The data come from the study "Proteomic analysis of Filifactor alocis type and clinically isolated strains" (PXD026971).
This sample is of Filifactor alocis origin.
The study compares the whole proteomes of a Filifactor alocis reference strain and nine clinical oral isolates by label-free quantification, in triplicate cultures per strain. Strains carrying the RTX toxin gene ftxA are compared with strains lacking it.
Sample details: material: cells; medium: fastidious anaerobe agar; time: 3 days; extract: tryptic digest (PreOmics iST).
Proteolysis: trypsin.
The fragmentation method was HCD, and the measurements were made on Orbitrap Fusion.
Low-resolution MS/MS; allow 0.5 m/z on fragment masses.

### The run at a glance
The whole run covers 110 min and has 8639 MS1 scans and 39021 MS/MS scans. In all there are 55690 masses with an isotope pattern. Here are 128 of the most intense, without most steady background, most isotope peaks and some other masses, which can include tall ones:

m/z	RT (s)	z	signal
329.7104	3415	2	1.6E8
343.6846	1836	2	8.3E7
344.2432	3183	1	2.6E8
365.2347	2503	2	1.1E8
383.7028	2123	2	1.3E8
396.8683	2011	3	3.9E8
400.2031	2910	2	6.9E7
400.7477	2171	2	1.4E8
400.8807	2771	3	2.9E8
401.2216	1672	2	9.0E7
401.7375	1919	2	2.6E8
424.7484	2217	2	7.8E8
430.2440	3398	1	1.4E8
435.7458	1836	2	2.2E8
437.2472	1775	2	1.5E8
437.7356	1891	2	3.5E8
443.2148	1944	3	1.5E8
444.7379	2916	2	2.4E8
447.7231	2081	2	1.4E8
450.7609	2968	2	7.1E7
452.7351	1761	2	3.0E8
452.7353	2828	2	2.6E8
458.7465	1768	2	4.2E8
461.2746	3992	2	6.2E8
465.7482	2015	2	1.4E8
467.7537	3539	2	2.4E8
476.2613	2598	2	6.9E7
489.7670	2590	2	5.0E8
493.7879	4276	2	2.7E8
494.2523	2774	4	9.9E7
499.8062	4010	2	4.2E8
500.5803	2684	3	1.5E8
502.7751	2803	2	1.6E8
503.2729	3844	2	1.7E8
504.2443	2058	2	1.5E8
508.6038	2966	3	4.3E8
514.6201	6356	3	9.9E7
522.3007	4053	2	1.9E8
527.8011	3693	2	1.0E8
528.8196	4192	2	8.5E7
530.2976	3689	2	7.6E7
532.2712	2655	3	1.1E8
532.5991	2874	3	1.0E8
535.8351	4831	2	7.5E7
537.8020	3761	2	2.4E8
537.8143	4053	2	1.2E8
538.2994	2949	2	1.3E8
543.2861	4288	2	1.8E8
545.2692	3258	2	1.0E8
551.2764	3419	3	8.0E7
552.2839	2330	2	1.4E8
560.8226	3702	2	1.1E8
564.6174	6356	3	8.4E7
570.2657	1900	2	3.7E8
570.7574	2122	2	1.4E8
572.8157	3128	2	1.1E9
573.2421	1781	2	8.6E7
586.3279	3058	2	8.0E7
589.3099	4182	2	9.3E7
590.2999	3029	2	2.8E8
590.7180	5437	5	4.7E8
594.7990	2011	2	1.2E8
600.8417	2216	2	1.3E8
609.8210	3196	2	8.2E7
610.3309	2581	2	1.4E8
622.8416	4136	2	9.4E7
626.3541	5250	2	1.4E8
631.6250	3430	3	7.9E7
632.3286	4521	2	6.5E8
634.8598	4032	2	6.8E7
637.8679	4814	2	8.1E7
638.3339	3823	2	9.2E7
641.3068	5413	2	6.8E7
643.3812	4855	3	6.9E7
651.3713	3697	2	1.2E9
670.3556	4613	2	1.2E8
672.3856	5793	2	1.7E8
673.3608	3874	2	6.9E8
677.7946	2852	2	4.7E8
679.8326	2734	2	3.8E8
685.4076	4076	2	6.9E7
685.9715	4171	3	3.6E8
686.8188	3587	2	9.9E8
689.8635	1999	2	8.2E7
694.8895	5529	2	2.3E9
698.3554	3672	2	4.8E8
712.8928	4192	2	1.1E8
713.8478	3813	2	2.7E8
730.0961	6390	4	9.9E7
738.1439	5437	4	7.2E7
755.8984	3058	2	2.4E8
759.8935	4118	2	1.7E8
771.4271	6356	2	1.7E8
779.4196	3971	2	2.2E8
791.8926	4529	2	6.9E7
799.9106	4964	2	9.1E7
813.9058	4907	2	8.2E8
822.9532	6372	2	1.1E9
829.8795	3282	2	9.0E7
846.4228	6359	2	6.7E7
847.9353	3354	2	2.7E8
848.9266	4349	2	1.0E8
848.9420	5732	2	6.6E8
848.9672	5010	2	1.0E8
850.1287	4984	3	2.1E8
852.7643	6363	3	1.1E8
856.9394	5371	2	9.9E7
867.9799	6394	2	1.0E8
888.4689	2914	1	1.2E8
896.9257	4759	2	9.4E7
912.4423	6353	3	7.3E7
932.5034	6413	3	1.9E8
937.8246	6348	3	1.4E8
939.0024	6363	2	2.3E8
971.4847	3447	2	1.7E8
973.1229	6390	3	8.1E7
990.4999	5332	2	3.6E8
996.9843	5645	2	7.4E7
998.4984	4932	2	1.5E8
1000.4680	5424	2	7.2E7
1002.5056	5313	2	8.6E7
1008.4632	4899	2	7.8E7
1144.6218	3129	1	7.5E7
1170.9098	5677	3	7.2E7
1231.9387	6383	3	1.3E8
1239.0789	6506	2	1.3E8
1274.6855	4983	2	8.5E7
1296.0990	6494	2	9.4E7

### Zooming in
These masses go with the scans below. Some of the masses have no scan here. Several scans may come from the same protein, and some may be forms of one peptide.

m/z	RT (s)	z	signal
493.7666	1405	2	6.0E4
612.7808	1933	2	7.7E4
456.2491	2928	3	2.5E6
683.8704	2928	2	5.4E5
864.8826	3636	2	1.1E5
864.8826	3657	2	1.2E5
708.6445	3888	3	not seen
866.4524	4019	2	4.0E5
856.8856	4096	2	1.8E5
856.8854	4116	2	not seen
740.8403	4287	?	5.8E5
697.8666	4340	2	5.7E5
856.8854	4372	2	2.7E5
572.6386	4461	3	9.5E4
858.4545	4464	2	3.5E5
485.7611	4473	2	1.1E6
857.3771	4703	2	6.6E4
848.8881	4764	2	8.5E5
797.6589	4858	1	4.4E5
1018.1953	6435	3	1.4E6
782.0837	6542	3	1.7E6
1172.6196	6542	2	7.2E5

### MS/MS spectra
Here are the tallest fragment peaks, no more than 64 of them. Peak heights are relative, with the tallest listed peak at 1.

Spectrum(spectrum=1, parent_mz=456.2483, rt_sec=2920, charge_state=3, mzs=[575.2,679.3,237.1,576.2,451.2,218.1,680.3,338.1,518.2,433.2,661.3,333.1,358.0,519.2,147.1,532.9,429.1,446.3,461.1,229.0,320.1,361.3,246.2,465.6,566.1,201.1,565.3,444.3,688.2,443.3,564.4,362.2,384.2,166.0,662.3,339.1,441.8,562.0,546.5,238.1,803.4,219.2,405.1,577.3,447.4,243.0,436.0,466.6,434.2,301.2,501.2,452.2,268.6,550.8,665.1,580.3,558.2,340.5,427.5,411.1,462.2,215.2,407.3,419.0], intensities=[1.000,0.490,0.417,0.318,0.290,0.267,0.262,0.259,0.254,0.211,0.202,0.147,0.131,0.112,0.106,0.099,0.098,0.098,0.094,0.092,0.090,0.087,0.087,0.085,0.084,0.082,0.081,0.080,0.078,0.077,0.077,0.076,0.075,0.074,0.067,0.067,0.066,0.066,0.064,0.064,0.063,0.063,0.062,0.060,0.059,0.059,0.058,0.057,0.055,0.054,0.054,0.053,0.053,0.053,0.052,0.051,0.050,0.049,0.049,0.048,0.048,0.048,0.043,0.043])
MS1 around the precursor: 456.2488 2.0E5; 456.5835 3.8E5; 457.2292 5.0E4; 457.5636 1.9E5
Proposed peptides:
- VHTIIDIGGQDAK	99%
Protein: (R)-2-hydroxyglutaryl-CoA dehydratase activator (hgdC, D6GTN4)
What each peak is:
mz,ion
147.1,y1
218.1,y2
333.1,y3
461.1,y4
518.2,y5
688.2,y7
803.4,y8
237.1,b2
338.1,b3
451.2,b4
564.4,b5
679.3,b6
201.1,y2-NH3
443.3,y4-H2O
501.2,y5-NH3
320.1,b3-H2O
433.2,b4-H2O
661.3,b6-H2O
566.1,y11(2+) or b11-H2O(2+)
575.2,y6 or b11(2+)
434.2,b4-H2O 13C
452.2,b4 13C
519.2,y5 13C
662.3,b6-H2O 13C
680.3,b6 13C

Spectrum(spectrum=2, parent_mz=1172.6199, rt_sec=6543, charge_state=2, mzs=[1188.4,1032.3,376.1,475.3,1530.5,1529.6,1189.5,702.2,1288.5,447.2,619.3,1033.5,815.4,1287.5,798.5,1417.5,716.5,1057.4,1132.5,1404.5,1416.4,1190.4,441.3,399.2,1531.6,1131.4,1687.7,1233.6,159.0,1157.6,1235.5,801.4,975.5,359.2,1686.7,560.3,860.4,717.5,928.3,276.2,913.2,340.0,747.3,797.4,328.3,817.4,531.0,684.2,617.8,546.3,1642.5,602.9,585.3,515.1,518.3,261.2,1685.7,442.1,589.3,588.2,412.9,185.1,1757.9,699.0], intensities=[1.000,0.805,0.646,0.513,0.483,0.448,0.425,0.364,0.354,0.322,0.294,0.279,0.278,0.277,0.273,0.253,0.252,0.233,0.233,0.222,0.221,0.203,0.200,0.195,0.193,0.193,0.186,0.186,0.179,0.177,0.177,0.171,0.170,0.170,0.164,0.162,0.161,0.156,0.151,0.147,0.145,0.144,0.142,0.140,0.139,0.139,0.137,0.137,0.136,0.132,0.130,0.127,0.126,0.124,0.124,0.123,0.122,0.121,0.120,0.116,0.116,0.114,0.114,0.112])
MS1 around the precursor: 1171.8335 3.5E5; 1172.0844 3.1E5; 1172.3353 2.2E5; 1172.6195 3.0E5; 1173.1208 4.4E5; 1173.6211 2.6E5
Proposed peptides:
- FLDVIAGVLEVGVGDLQDLDEK	99%
Protein: (R)-2-hydroxyglutaryl-CoA dehydratase activator (hgdC, D6GTN4)
What each peak is:
mz,ion
276.2,y2
619.3,y5
747.3,y6
860.4,y7
975.5,y8
1032.3,y9
1131.4,y10
1188.4,y11
1287.5,y12
1416.4,y13
1529.6,y14
1685.7,y16
261.2,b2
376.1,b3
475.3,b4
588.2,b5
716.5,b7
815.4,b8
928.3,b9
1057.4,b10
797.4,b8-H2O
447.2,a4
560.3,a5
1033.5,y9 13C
1189.5,y11 13C
1530.5,y14 13C

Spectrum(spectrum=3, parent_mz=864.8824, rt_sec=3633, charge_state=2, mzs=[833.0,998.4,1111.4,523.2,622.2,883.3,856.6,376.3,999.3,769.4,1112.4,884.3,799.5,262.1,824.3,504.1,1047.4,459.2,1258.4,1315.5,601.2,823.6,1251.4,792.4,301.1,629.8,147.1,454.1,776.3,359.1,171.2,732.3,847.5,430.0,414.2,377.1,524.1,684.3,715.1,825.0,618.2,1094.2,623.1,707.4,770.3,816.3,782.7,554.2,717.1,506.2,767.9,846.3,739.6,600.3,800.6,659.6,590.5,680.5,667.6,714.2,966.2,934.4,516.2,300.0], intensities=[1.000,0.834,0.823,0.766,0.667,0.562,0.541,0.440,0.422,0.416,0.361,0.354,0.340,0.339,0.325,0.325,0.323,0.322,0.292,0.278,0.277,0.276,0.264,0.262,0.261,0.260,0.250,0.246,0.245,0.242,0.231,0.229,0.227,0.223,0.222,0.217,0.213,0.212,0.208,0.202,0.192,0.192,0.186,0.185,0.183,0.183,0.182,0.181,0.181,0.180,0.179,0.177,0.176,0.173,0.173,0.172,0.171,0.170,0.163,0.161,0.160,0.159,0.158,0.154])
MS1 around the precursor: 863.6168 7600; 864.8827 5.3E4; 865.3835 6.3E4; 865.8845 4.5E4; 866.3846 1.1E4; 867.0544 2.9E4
Proposed peptides:
- IGENGM(+15.99)LDNFVM(+15.99)NDK	99%
Protein: (R)-2-hydroxyglutaryl-CoA dehydratase activator (hgdC, D6GTN4)
What each peak is:
mz,ion
147.1,y1
262.1,y2
376.3,y3
523.2,y4
622.2,y5
769.4,y6
883.3,y7
998.4,y8
1111.4,y9
1258.4,y10
629.8,y10(2+)
1315.5,y11
171.2,b2
300.0,b3
414.2,b4
618.2,b6
846.3,b8
359.1,y3-NH3
506.2,y4-NH3
454.1,b5-NH3
601.2,b6-NH3
714.2,b7-NH3
524.1,y4 13C
623.1,y5 13C
770.3,y6 13C
884.3,y7 13C
999.3,y8 13C
1112.4,y9 13C

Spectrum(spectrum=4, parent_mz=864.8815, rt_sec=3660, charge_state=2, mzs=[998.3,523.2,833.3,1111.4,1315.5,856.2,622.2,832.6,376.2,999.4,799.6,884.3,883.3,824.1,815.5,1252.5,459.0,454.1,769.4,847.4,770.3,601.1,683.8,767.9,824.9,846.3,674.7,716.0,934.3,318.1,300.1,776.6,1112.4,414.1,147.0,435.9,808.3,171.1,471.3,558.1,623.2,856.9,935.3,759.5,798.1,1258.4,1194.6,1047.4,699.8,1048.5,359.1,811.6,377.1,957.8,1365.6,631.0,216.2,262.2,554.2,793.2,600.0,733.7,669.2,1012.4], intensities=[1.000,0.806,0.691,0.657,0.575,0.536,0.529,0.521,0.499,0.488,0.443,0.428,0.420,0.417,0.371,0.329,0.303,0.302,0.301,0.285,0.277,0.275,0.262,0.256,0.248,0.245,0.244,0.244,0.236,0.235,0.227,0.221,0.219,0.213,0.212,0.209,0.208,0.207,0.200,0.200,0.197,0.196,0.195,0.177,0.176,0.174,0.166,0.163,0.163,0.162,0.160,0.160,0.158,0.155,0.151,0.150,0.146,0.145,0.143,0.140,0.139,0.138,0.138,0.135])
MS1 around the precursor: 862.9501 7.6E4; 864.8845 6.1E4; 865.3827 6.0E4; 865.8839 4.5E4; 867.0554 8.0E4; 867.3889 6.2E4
The same precursor as scan 3 and at about the same time. Shared peaks include that scan's y4, y5, y6, y7, y8, y9, y10 and y11.
Proposed peptides:
- IGENGM(+15.99)LDNFVM(+15.99)NDK	99%
Protein: (R)-2-hydroxyglutaryl-CoA dehydratase activator (hgdC, D6GTN4)
What each peak is:
mz,ion
147.0,y1
262.2,y2
376.2,y3
523.2,y4
622.2,y5
769.4,y6
883.3,y7
998.3,y8
1111.4,y9
1258.4,y10
1315.5,y11
808.3,y14(2+)
171.1,b2
300.1,b3
414.1,b4
846.3,b8
359.1,y3-NH3
454.1,b5-NH3
601.1,b6-NH3
856.2,precursor-H2O(2+)
377.1,y3 13C
623.2,y5 13C
999.4,y8 13C
1112.4,y9 13C

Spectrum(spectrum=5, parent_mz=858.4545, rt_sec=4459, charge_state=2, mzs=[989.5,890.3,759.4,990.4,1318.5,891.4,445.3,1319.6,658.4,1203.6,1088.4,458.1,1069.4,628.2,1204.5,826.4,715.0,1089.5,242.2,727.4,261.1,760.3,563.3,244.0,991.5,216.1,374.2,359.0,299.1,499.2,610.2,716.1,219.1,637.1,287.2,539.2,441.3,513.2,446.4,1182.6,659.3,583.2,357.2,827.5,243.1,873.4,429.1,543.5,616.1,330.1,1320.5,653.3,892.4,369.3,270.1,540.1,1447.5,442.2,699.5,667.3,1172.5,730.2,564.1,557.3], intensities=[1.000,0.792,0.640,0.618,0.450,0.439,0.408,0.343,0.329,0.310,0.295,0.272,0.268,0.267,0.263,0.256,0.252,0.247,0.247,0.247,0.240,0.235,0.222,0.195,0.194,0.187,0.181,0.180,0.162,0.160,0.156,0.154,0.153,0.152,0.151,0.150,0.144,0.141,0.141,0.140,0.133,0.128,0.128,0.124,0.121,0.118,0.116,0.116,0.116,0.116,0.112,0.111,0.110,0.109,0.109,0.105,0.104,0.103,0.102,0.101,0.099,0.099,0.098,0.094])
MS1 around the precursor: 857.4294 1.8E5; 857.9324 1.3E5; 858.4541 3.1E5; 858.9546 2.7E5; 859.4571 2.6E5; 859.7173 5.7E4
Proposed peptides:
- VGIQDDVVMTGGVALNK	99%
Protein: (R)-2-hydroxyglutaryl-CoA dehydratase activator (hgdC, D6GTN4)
What each peak is:
mz,ion
261.1,y2
374.2,y3
445.3,y4
658.4,y7
759.4,y8
890.3,y9
989.5,y10
1088.4,y11
1203.6,y12
1318.5,y13
270.1,b3
513.2,b5
628.2,b6
727.4,b7
826.4,b8
1172.5,b12
244.0,y2-NH3
357.2,y3-NH3
873.4,y9-NH3
610.2,b6-H2O
242.2,a3
446.4,y4 13C
659.3,y7 13C
760.3,y8 13C
827.5,b8 13C
891.4,y9 13C
990.4,y10 13C
1089.5,y11 13C
1204.5,y12 13C
1319.6,y13 13C

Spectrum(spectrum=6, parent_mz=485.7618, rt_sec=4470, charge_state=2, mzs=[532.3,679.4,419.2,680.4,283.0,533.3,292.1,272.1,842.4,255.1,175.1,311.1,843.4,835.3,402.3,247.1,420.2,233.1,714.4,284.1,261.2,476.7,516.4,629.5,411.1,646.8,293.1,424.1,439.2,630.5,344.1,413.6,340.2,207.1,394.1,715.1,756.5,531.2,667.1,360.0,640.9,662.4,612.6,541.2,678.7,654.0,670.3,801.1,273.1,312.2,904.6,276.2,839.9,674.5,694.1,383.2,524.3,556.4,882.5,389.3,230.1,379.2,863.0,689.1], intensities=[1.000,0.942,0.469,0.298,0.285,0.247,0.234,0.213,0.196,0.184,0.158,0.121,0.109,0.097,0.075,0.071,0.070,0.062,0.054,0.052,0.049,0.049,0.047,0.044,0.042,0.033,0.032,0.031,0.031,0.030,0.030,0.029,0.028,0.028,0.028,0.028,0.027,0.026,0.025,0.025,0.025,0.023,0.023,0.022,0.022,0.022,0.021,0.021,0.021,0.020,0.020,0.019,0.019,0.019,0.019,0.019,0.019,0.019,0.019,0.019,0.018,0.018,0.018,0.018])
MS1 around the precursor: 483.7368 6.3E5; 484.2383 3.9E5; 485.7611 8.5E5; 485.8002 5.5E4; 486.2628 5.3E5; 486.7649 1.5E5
Proposed peptides:
- GAYFLFPR	99%
Protein: (R)-2-hydroxyglutaryl-CoA dehydratase activator (hgdC, D6GTN4)
What each peak is:
mz,ion
175.1,y1
272.1,y2
419.2,y3
532.3,y4
679.4,y5
340.2,y5(2+)
842.4,y6
292.1,b3
439.2,b4
255.1,y2-NH3
662.4,y5-NH3
411.1,a4
476.7,precursor-H2O(2+)
420.2,y3 13C
533.3,y4 13C
680.4,y5 13C
843.4,y6 13C

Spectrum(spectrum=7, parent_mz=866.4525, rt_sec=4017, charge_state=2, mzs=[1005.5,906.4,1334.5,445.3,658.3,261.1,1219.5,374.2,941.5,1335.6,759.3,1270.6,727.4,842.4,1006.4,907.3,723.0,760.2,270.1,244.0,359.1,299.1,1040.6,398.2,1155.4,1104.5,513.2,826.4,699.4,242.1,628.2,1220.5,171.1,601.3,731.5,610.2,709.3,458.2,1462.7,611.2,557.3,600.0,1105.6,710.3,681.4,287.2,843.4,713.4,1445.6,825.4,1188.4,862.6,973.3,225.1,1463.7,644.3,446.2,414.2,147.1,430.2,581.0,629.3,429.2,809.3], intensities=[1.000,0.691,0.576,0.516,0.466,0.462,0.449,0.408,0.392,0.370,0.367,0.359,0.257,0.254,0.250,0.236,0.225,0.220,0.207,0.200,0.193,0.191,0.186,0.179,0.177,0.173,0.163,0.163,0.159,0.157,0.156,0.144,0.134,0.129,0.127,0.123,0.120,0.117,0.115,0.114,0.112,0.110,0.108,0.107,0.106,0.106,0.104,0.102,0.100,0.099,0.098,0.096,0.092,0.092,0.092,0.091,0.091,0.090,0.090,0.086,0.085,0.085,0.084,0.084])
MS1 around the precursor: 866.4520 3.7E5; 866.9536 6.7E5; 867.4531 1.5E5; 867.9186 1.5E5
Compared with scan 5, the neutral mass is about 16.00 Da heavier. Recurring here: that scan's b6, b7, b8, y2, y3, y4, y7 and y8. Moved by the same mass: that scan's b12 to 1188.4, y9 to 906.4, y10 to 1005.5, y11 to 1104.5, y12 to 1219.5.
Proposed peptides:
- VGIQDDVVM(+15.99)TGGVALNK	99%
Protein: (R)-2-hydroxyglutaryl-CoA dehydratase activator (hgdC, D6GTN4)
What each peak is:
mz,ion
147.1,y1
261.1,y2
374.2,y3
445.3,y4
601.3,y6
658.3,y7
759.3,y8
906.4,y9
1005.5,y10
1104.5,y11
1219.5,y12
1334.5,y13
1462.7,y14
270.1,b3
398.2,b4
513.2,b5
628.2,b6
727.4,b7
826.4,b8
973.3,b9
1188.4,b12
244.0,y2-NH3
723.0,y14-H2O(2+)
610.2,b6-H2O
709.3,b7-H2O
809.3,b8-NH3
242.1,a3
699.4,a7
446.2,y4 13C
629.3,b6 13C
760.2,y8 13C
907.3,y9 13C
1006.4,y10 13C
1105.6,y11 13C
1220.5,y12 13C
1335.6,y13 13C
1463.7,y14 13C

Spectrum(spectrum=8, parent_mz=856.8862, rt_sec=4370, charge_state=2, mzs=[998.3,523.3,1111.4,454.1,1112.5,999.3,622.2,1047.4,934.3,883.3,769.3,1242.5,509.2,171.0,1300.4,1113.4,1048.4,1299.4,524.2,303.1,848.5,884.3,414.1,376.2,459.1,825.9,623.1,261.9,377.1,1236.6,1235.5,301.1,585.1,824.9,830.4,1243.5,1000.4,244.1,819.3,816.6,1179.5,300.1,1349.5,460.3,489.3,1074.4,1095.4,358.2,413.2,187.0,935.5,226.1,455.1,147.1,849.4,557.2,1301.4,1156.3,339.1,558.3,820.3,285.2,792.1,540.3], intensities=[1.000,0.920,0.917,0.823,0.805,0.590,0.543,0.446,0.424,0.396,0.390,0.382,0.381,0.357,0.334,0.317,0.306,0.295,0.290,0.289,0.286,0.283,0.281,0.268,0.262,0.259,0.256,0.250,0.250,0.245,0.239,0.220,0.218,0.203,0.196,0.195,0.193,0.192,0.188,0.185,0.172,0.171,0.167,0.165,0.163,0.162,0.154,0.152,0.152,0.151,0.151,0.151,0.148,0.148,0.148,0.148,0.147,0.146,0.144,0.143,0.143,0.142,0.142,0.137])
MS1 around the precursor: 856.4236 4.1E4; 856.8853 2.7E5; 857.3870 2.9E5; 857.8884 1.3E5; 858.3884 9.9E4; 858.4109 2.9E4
Compared with scan 4, this peptide measures about 15.99 Da lighter. Recurring here: scan 4's y1, y2, y3, y5, y6, y7, y8 and y9. Shifted by that mass: that scan's b8 to 830.4, y10 to 1242.5, y11 to 1299.4.
Proposed peptides:
- IGENGMLDNFVM(+15.99)NDK	99%
Protein: (R)-2-hydroxyglutaryl-CoA dehydratase activator (hgdC, D6GTN4)
What each peak is:
mz,ion
147.1,y1
261.9,y2
376.2,y3
622.2,y5
769.3,y6
883.3,y7
998.3,y8
1111.4,y9
1242.5,y10
1299.4,y11
171.0,b2
300.1,b3
414.1,b4
830.4,b8
244.1,y2-H2O
454.1,b5-NH3
585.1,b6-NH3
1074.4,b10-NH3
455.1,b5-NH3 13C
623.1,y5 13C
884.3,y7 13C
999.3,y8 13C
1112.5,y9 13C
1243.5,y10 13C

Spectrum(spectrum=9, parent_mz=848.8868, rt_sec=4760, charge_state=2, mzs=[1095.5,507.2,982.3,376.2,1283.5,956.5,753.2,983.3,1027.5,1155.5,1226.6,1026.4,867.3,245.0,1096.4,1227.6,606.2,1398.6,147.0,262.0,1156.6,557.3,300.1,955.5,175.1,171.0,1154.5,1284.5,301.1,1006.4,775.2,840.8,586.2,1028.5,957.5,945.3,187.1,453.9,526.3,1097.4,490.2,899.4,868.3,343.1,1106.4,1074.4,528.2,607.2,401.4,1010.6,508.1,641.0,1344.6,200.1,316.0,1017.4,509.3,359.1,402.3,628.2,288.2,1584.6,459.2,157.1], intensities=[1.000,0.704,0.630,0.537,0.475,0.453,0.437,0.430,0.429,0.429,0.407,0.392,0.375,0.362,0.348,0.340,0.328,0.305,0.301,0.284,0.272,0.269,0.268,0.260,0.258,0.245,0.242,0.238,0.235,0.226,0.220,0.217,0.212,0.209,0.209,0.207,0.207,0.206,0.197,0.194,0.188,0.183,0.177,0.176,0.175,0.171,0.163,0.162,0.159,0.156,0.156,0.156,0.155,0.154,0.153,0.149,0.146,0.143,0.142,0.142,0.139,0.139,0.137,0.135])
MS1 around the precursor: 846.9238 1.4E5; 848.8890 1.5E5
Compared with scan 8, the neutral mass is about 16.00 Da lighter. Recurring here: that scan's b2, b3, y1, y2 and y3. Moved by the same mass: that scan's y5 to 606.2, y6 to 753.2, y7 to 867.3, y8 to 982.3, y9 to 1095.5.
Proposed peptides:
- IGENGMLDNFVMNDK	99%
Protein: (R)-2-hydroxyglutaryl-CoA dehydratase activator (hgdC, D6GTN4)
What each peak is:
mz,ion
147.0,y1
262.0,y2
376.2,y3
507.2,y4
606.2,y5
753.2,y6
867.3,y7
982.3,y8
1095.5,y9
1226.6,y10
1283.5,y11
171.0,b2
300.1,b3
245.0,y2-NH3
359.1,y3-NH3
490.2,y4-NH3
1074.4,b10-NH3
508.1,y4 13C
607.2,y5 13C
868.3,y7 13C
983.3,y8 13C
1096.4,y9 13C
1227.6,y10 13C
1284.5,y11 13C

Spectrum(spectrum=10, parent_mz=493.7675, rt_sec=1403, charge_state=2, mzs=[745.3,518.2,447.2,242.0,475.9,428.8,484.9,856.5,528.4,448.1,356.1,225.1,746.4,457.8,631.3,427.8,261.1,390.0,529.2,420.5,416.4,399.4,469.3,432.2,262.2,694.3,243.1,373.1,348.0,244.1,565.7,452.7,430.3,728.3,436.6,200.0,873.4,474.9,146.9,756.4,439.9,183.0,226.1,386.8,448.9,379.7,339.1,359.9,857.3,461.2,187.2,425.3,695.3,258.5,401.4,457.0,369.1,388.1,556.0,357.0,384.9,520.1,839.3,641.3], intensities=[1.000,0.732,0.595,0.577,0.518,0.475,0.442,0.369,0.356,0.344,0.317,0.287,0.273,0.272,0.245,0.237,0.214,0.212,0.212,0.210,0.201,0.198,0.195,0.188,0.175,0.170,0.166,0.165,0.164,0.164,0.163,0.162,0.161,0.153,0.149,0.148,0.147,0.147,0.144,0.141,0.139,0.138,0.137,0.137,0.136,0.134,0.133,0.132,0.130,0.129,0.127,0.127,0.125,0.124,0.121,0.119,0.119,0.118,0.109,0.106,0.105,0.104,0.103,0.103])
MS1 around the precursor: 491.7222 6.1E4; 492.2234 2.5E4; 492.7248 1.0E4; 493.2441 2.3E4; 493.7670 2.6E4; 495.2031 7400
Proposed peptides:
- IQNIAGENK	99%
Protein: 4-hydroxy-3-methylbut-2-enyl diphosphate reductase (ispH, E8RKD0)
What each peak is:
mz,ion
261.1,y2
390.0,y3
447.2,y4
518.2,y5
631.3,y6
745.3,y7
873.4,y8
242.0,b2
356.1,b3
469.3,b4
728.3,y7-NH3
225.1,b2-NH3
339.1,b3-NH3
484.9,precursor-H2O(2+)
357.0,b3 13C
746.4,y7 13C

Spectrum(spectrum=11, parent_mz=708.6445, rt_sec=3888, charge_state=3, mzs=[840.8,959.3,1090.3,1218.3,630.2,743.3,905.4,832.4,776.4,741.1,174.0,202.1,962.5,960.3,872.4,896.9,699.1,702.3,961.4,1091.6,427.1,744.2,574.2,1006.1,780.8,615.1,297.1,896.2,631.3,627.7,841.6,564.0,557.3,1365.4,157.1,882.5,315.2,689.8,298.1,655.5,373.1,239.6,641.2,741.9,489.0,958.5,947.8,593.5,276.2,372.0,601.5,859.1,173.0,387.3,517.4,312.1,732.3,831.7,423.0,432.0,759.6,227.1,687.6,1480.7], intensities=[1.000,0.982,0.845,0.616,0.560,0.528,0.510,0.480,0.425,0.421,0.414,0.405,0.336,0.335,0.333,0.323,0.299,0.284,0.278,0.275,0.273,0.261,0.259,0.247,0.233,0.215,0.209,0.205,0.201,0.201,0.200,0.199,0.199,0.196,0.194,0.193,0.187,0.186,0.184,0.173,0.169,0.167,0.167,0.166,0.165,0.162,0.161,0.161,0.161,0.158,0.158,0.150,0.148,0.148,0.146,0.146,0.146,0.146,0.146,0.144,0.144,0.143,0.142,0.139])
Proposed peptides:
- NSLEEADFQMSELSC(+57.02)HAR	99%
Protein: (R)-2-hydroxyglutaryl-CoA dehydratase activator (hgdC, D6GTN4)
What each peak is:
mz,ion
630.2,y5
743.3,y6
872.4,y7
959.3,y8
1090.3,y9
1218.3,y10
1365.4,y11
1480.7,y12
741.1,y12(2+)
776.4,y13(2+)
840.8,y14(2+)
905.4,y15(2+)
202.1,b2
315.2,b3
157.1,y1-H2O
297.1,b3-H2O
427.1,b4-NH3
574.2,b10-H2O(2+)
174.0,a2
631.3,y5 13C
744.2,y6 13C
960.3,y8 13C

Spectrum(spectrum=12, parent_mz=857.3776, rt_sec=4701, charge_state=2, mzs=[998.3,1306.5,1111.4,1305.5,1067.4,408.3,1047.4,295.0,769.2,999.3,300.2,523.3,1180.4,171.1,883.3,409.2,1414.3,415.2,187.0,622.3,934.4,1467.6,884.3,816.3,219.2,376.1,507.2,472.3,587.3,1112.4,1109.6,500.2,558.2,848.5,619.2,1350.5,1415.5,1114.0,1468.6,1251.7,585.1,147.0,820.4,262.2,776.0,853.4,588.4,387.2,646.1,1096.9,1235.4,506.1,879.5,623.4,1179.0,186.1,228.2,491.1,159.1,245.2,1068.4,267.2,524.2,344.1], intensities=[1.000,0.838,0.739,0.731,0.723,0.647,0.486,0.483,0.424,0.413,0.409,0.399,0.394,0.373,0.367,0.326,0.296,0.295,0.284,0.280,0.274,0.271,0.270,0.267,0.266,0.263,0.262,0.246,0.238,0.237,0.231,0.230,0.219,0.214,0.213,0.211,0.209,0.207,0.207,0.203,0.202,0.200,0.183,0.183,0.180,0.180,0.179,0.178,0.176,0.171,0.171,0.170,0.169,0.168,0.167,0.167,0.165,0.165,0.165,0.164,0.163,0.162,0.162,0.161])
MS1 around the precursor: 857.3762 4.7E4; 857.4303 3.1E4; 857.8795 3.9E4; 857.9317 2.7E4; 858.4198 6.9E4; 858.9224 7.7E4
Compared with scan 8, the neutral mass is about 0.98 Da heavier. Recurring here: scan 8's y1, y2, y3, y5, y6, y7, y8 and y9.
Proposed peptides:
- IGEN(+0.98)GMLDNFVM(+15.99)NDK	98%
Protein: (R)-2-hydroxyglutaryl-CoA dehydratase activator (hgdC, D6GTN4)
What each peak is:
mz,ion
147.0,y1
262.2,y2
376.1,y3
523.3,y4
622.3,y5
769.2,y6
883.3,y7
998.3,y8
1111.4,y9
1414.3,y12
171.1,b2
300.2,b3
415.2,b4
472.3,b5
506.1,y4-NH3
585.1,b6-H2O
387.2,a4
848.5,precursor-H2O(2+)
524.2,y4 13C
999.3,y8 13C
1112.4,y9 13C
1415.5,y12 13C

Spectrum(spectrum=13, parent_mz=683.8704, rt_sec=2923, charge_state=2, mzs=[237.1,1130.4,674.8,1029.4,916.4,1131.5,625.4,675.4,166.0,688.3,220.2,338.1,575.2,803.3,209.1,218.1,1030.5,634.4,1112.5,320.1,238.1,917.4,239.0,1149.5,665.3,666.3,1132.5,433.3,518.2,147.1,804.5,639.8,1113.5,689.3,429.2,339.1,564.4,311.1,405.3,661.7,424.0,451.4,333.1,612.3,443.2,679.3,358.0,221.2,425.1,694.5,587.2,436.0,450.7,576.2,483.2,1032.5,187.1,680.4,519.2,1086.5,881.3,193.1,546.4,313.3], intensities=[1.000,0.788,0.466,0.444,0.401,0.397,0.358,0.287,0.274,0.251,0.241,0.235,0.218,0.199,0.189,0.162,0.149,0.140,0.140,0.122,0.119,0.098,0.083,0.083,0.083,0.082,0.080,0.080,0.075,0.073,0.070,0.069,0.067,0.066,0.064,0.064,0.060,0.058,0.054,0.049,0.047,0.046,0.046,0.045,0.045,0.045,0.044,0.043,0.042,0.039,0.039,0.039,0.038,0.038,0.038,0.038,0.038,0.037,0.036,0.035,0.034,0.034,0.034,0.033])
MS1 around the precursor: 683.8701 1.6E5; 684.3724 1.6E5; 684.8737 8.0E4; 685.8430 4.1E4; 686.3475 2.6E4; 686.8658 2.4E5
Same neutral mass as scan 1, in a different charge state and at about the same time. Shared peaks include that scan's b5, b6, y1, y2, y3, y5, y7 and y8.
Proposed peptides:
- VHTIIDIGGQDAK	99%
Protein: (R)-2-hydroxyglutaryl-CoA dehydratase activator (hgdC, D6GTN4)
What each peak is:
mz,ion
147.1,y1
218.1,y2
333.1,y3
518.2,y5
575.2,y6
688.3,y7
803.3,y8
916.4,y9
1029.4,y10
1130.4,y11
634.4,y12(2+)
237.1,b2
338.1,b3
564.4,b5
679.3,b6
1149.5,b11
443.2,y4-H2O
1112.5,y11-H2O
625.4,y12-H2O(2+)
320.1,b3-H2O
433.3,b4-H2O
546.4,b5-H2O
209.1,a2
674.8,precursor-H2O(2+)
576.2,y6 13C
689.3,y7 13C
804.5,y8 13C
917.4,y9 13C
1030.5,y10 13C
1131.5,y11 13C

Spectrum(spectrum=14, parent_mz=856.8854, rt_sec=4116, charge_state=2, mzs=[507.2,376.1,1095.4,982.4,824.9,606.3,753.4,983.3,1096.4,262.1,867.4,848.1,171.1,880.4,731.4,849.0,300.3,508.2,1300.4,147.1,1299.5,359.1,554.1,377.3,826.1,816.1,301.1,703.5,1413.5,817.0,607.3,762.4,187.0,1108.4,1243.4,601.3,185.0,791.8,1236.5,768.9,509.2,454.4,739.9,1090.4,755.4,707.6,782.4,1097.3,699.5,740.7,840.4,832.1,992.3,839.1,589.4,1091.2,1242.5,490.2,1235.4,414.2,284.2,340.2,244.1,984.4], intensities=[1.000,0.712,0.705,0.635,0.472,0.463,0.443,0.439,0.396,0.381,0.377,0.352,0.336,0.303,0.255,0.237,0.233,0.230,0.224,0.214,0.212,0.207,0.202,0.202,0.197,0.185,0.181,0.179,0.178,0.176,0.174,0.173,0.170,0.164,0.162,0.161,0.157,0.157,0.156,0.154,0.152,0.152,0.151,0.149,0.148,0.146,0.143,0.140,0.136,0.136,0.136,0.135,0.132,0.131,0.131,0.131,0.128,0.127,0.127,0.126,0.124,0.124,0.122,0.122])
Same precursor as scan 8, but 4 min earlier. A modification may sit on another residue here, which would move the fragments between the two sites. Shared peaks include that scan's b2, b4, y1, y2, y3, y10 and y11.
Proposed peptides:
- IGENGM(+15.99)LDNFVMNDK	99%
Protein: (R)-2-hydroxyglutaryl-CoA dehydratase activator (hgdC, D6GTN4)
What each peak is:
mz,ion
147.1,y1
262.1,y2
376.1,y3
507.2,y4
606.3,y5
753.4,y6
867.4,y7
982.4,y8
1095.4,y9
1242.5,y10
1299.5,y11
1413.5,y12
707.6,y12(2+)
171.1,b2
414.2,b4
731.4,b7
244.1,y2-H2O
359.1,y3-NH3
490.2,y4-NH3
601.3,b6-NH3
1090.4,b10-NH3
848.1,precursor-H2O(2+)
377.3,y3 13C
508.2,y4 13C
607.3,y5 13C
983.3,y8 13C
1091.2,b10-NH3 13C
1096.4,y9 13C

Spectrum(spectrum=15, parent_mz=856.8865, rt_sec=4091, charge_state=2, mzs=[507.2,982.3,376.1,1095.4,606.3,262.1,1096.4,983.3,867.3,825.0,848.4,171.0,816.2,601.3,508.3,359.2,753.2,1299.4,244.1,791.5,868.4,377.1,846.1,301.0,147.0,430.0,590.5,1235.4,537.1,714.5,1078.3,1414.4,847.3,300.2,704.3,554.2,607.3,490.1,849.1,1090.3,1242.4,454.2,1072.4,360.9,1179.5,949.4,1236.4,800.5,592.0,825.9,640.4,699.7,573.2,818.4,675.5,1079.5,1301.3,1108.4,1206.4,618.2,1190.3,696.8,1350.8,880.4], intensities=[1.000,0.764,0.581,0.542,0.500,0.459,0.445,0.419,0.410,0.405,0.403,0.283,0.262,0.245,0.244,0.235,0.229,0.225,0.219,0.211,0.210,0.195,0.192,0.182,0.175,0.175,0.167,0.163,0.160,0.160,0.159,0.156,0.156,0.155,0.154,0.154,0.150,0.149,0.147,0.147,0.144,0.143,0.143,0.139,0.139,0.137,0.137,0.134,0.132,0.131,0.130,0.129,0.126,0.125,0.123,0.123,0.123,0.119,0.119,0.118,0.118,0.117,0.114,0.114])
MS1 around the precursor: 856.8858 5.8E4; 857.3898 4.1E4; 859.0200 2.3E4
The same precursor as scan 8, but 5 min earlier. A modification may sit on another residue here, which would move the fragments between the two sites. The peaks in common include that scan's b2, b3, y1, y2, y3, y10 and y11.
Proposed peptides:
- IGENGM(+15.99)LDNFVMNDK	99%
Protein: (R)-2-hydroxyglutaryl-CoA dehydratase activator (hgdC, D6GTN4)
What each peak is:
mz,ion
147.0,y1
262.1,y2
376.1,y3
507.2,y4
606.3,y5
753.2,y6
867.3,y7
982.3,y8
1095.4,y9
1242.4,y10
1299.4,y11
800.5,y14(2+)
171.0,b2
300.2,b3
618.2,b6
1206.4,b11
244.1,y2-H2O
454.2,b5-NH3
1090.3,b10-NH3
377.1,y3 13C
508.3,y4 13C
607.3,y5 13C
868.4,y7 13C
983.3,y8 13C
1096.4,y9 13C

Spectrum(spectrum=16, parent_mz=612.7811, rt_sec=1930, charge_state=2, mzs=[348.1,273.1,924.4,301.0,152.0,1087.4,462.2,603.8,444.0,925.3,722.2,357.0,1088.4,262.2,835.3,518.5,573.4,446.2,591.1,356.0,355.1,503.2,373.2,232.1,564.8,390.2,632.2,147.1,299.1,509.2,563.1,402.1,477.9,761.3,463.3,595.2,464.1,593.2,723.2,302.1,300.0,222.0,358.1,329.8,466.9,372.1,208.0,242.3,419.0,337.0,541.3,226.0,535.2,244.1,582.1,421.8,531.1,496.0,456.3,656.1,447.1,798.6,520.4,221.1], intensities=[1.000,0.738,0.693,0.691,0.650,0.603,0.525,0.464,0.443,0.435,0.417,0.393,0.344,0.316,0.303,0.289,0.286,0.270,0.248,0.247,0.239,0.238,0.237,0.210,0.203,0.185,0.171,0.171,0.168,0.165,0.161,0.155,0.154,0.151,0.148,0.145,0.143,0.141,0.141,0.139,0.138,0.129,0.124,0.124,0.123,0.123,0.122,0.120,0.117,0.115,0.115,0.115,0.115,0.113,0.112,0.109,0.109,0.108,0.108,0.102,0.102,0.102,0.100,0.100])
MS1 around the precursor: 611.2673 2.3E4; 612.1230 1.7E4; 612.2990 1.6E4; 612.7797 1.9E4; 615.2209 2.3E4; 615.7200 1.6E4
Proposed peptides:
- HYYEELQDK	99%
Protein: 4-hydroxy-3-methylbut-2-enyl diphosphate reductase (ispH, E8RKD0)
What each peak is:
mz,ion
147.1,y1
262.2,y2
390.2,y3
503.2,y4
632.2,y5
761.3,y6
924.4,y7
1087.4,y8
301.0,b2
464.1,b3
593.2,b4
722.2,b5
835.3,b6
244.1,y2-H2O
273.1,a2
372.1,y3-H2O or y6-H2O(2+)
603.8,precursor-H2O(2+)
723.2,b5 13C
925.3,y7 13C
1088.4,y8 13C

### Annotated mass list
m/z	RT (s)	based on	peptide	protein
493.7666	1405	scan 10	IQNIAGENK	ispH
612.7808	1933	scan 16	HYYEELQDK	ispH
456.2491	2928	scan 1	VHTIIDIGGQDAK	hgdC
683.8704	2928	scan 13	VHTIIDIGGQDAK	hgdC
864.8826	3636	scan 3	IGENGM(+15.99)LDNFVM(+15.99)NDK	hgdC
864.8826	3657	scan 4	IGENGM(+15.99)LDNFVM(+15.99)NDK	hgdC
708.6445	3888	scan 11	NSLEEADFQMSELSC(+57.02)HAR	hgdC
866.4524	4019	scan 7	VGIQDDVVM(+15.99)TGGVALNK	hgdC
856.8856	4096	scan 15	IGENGM(+15.99)LDNFVMNDK	hgdC
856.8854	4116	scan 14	IGENGM(+15.99)LDNFVMNDK	hgdC
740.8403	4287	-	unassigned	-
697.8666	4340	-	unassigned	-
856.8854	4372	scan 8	IGENGMLDNFVM(+15.99)NDK	hgdC
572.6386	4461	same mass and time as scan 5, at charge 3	VGIQDDVVMTGGVALNK	hgdC
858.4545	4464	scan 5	VGIQDDVVMTGGVALNK	hgdC
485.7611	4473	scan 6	GAYFLFPR	hgdC
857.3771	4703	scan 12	IGEN(+0.98)GMLDNFVM(+15.99)NDK	hgdC
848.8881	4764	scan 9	IGENGMLDNFVMNDK	hgdC
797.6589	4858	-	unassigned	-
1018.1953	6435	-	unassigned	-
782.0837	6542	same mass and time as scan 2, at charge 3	FLDVIAGVLEVGVGDLQDLDEK	hgdC
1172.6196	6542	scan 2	FLDVIAGVLEVGVGDLQDLDEK	hgdC

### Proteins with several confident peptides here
- Scans 1, 2, 3, 4, 5, 6, 7, 8, 9, 11, 12, 13, 14 and 15: 6 peptides of (R)-2-hydroxyglutaryl-CoA dehydratase activator (hgdC, D6GTN4). These scans cover residues 72-110, 114-128, 136-157 and 208-224 of its 269 residues.
- Scans 10 and 16: 2 peptides of 4-hydroxy-3-methylbut-2-enyl diphosphate reductase (ispH, E8RKD0). These scans cover residues 80-88 and 103-111 of its 281 residues.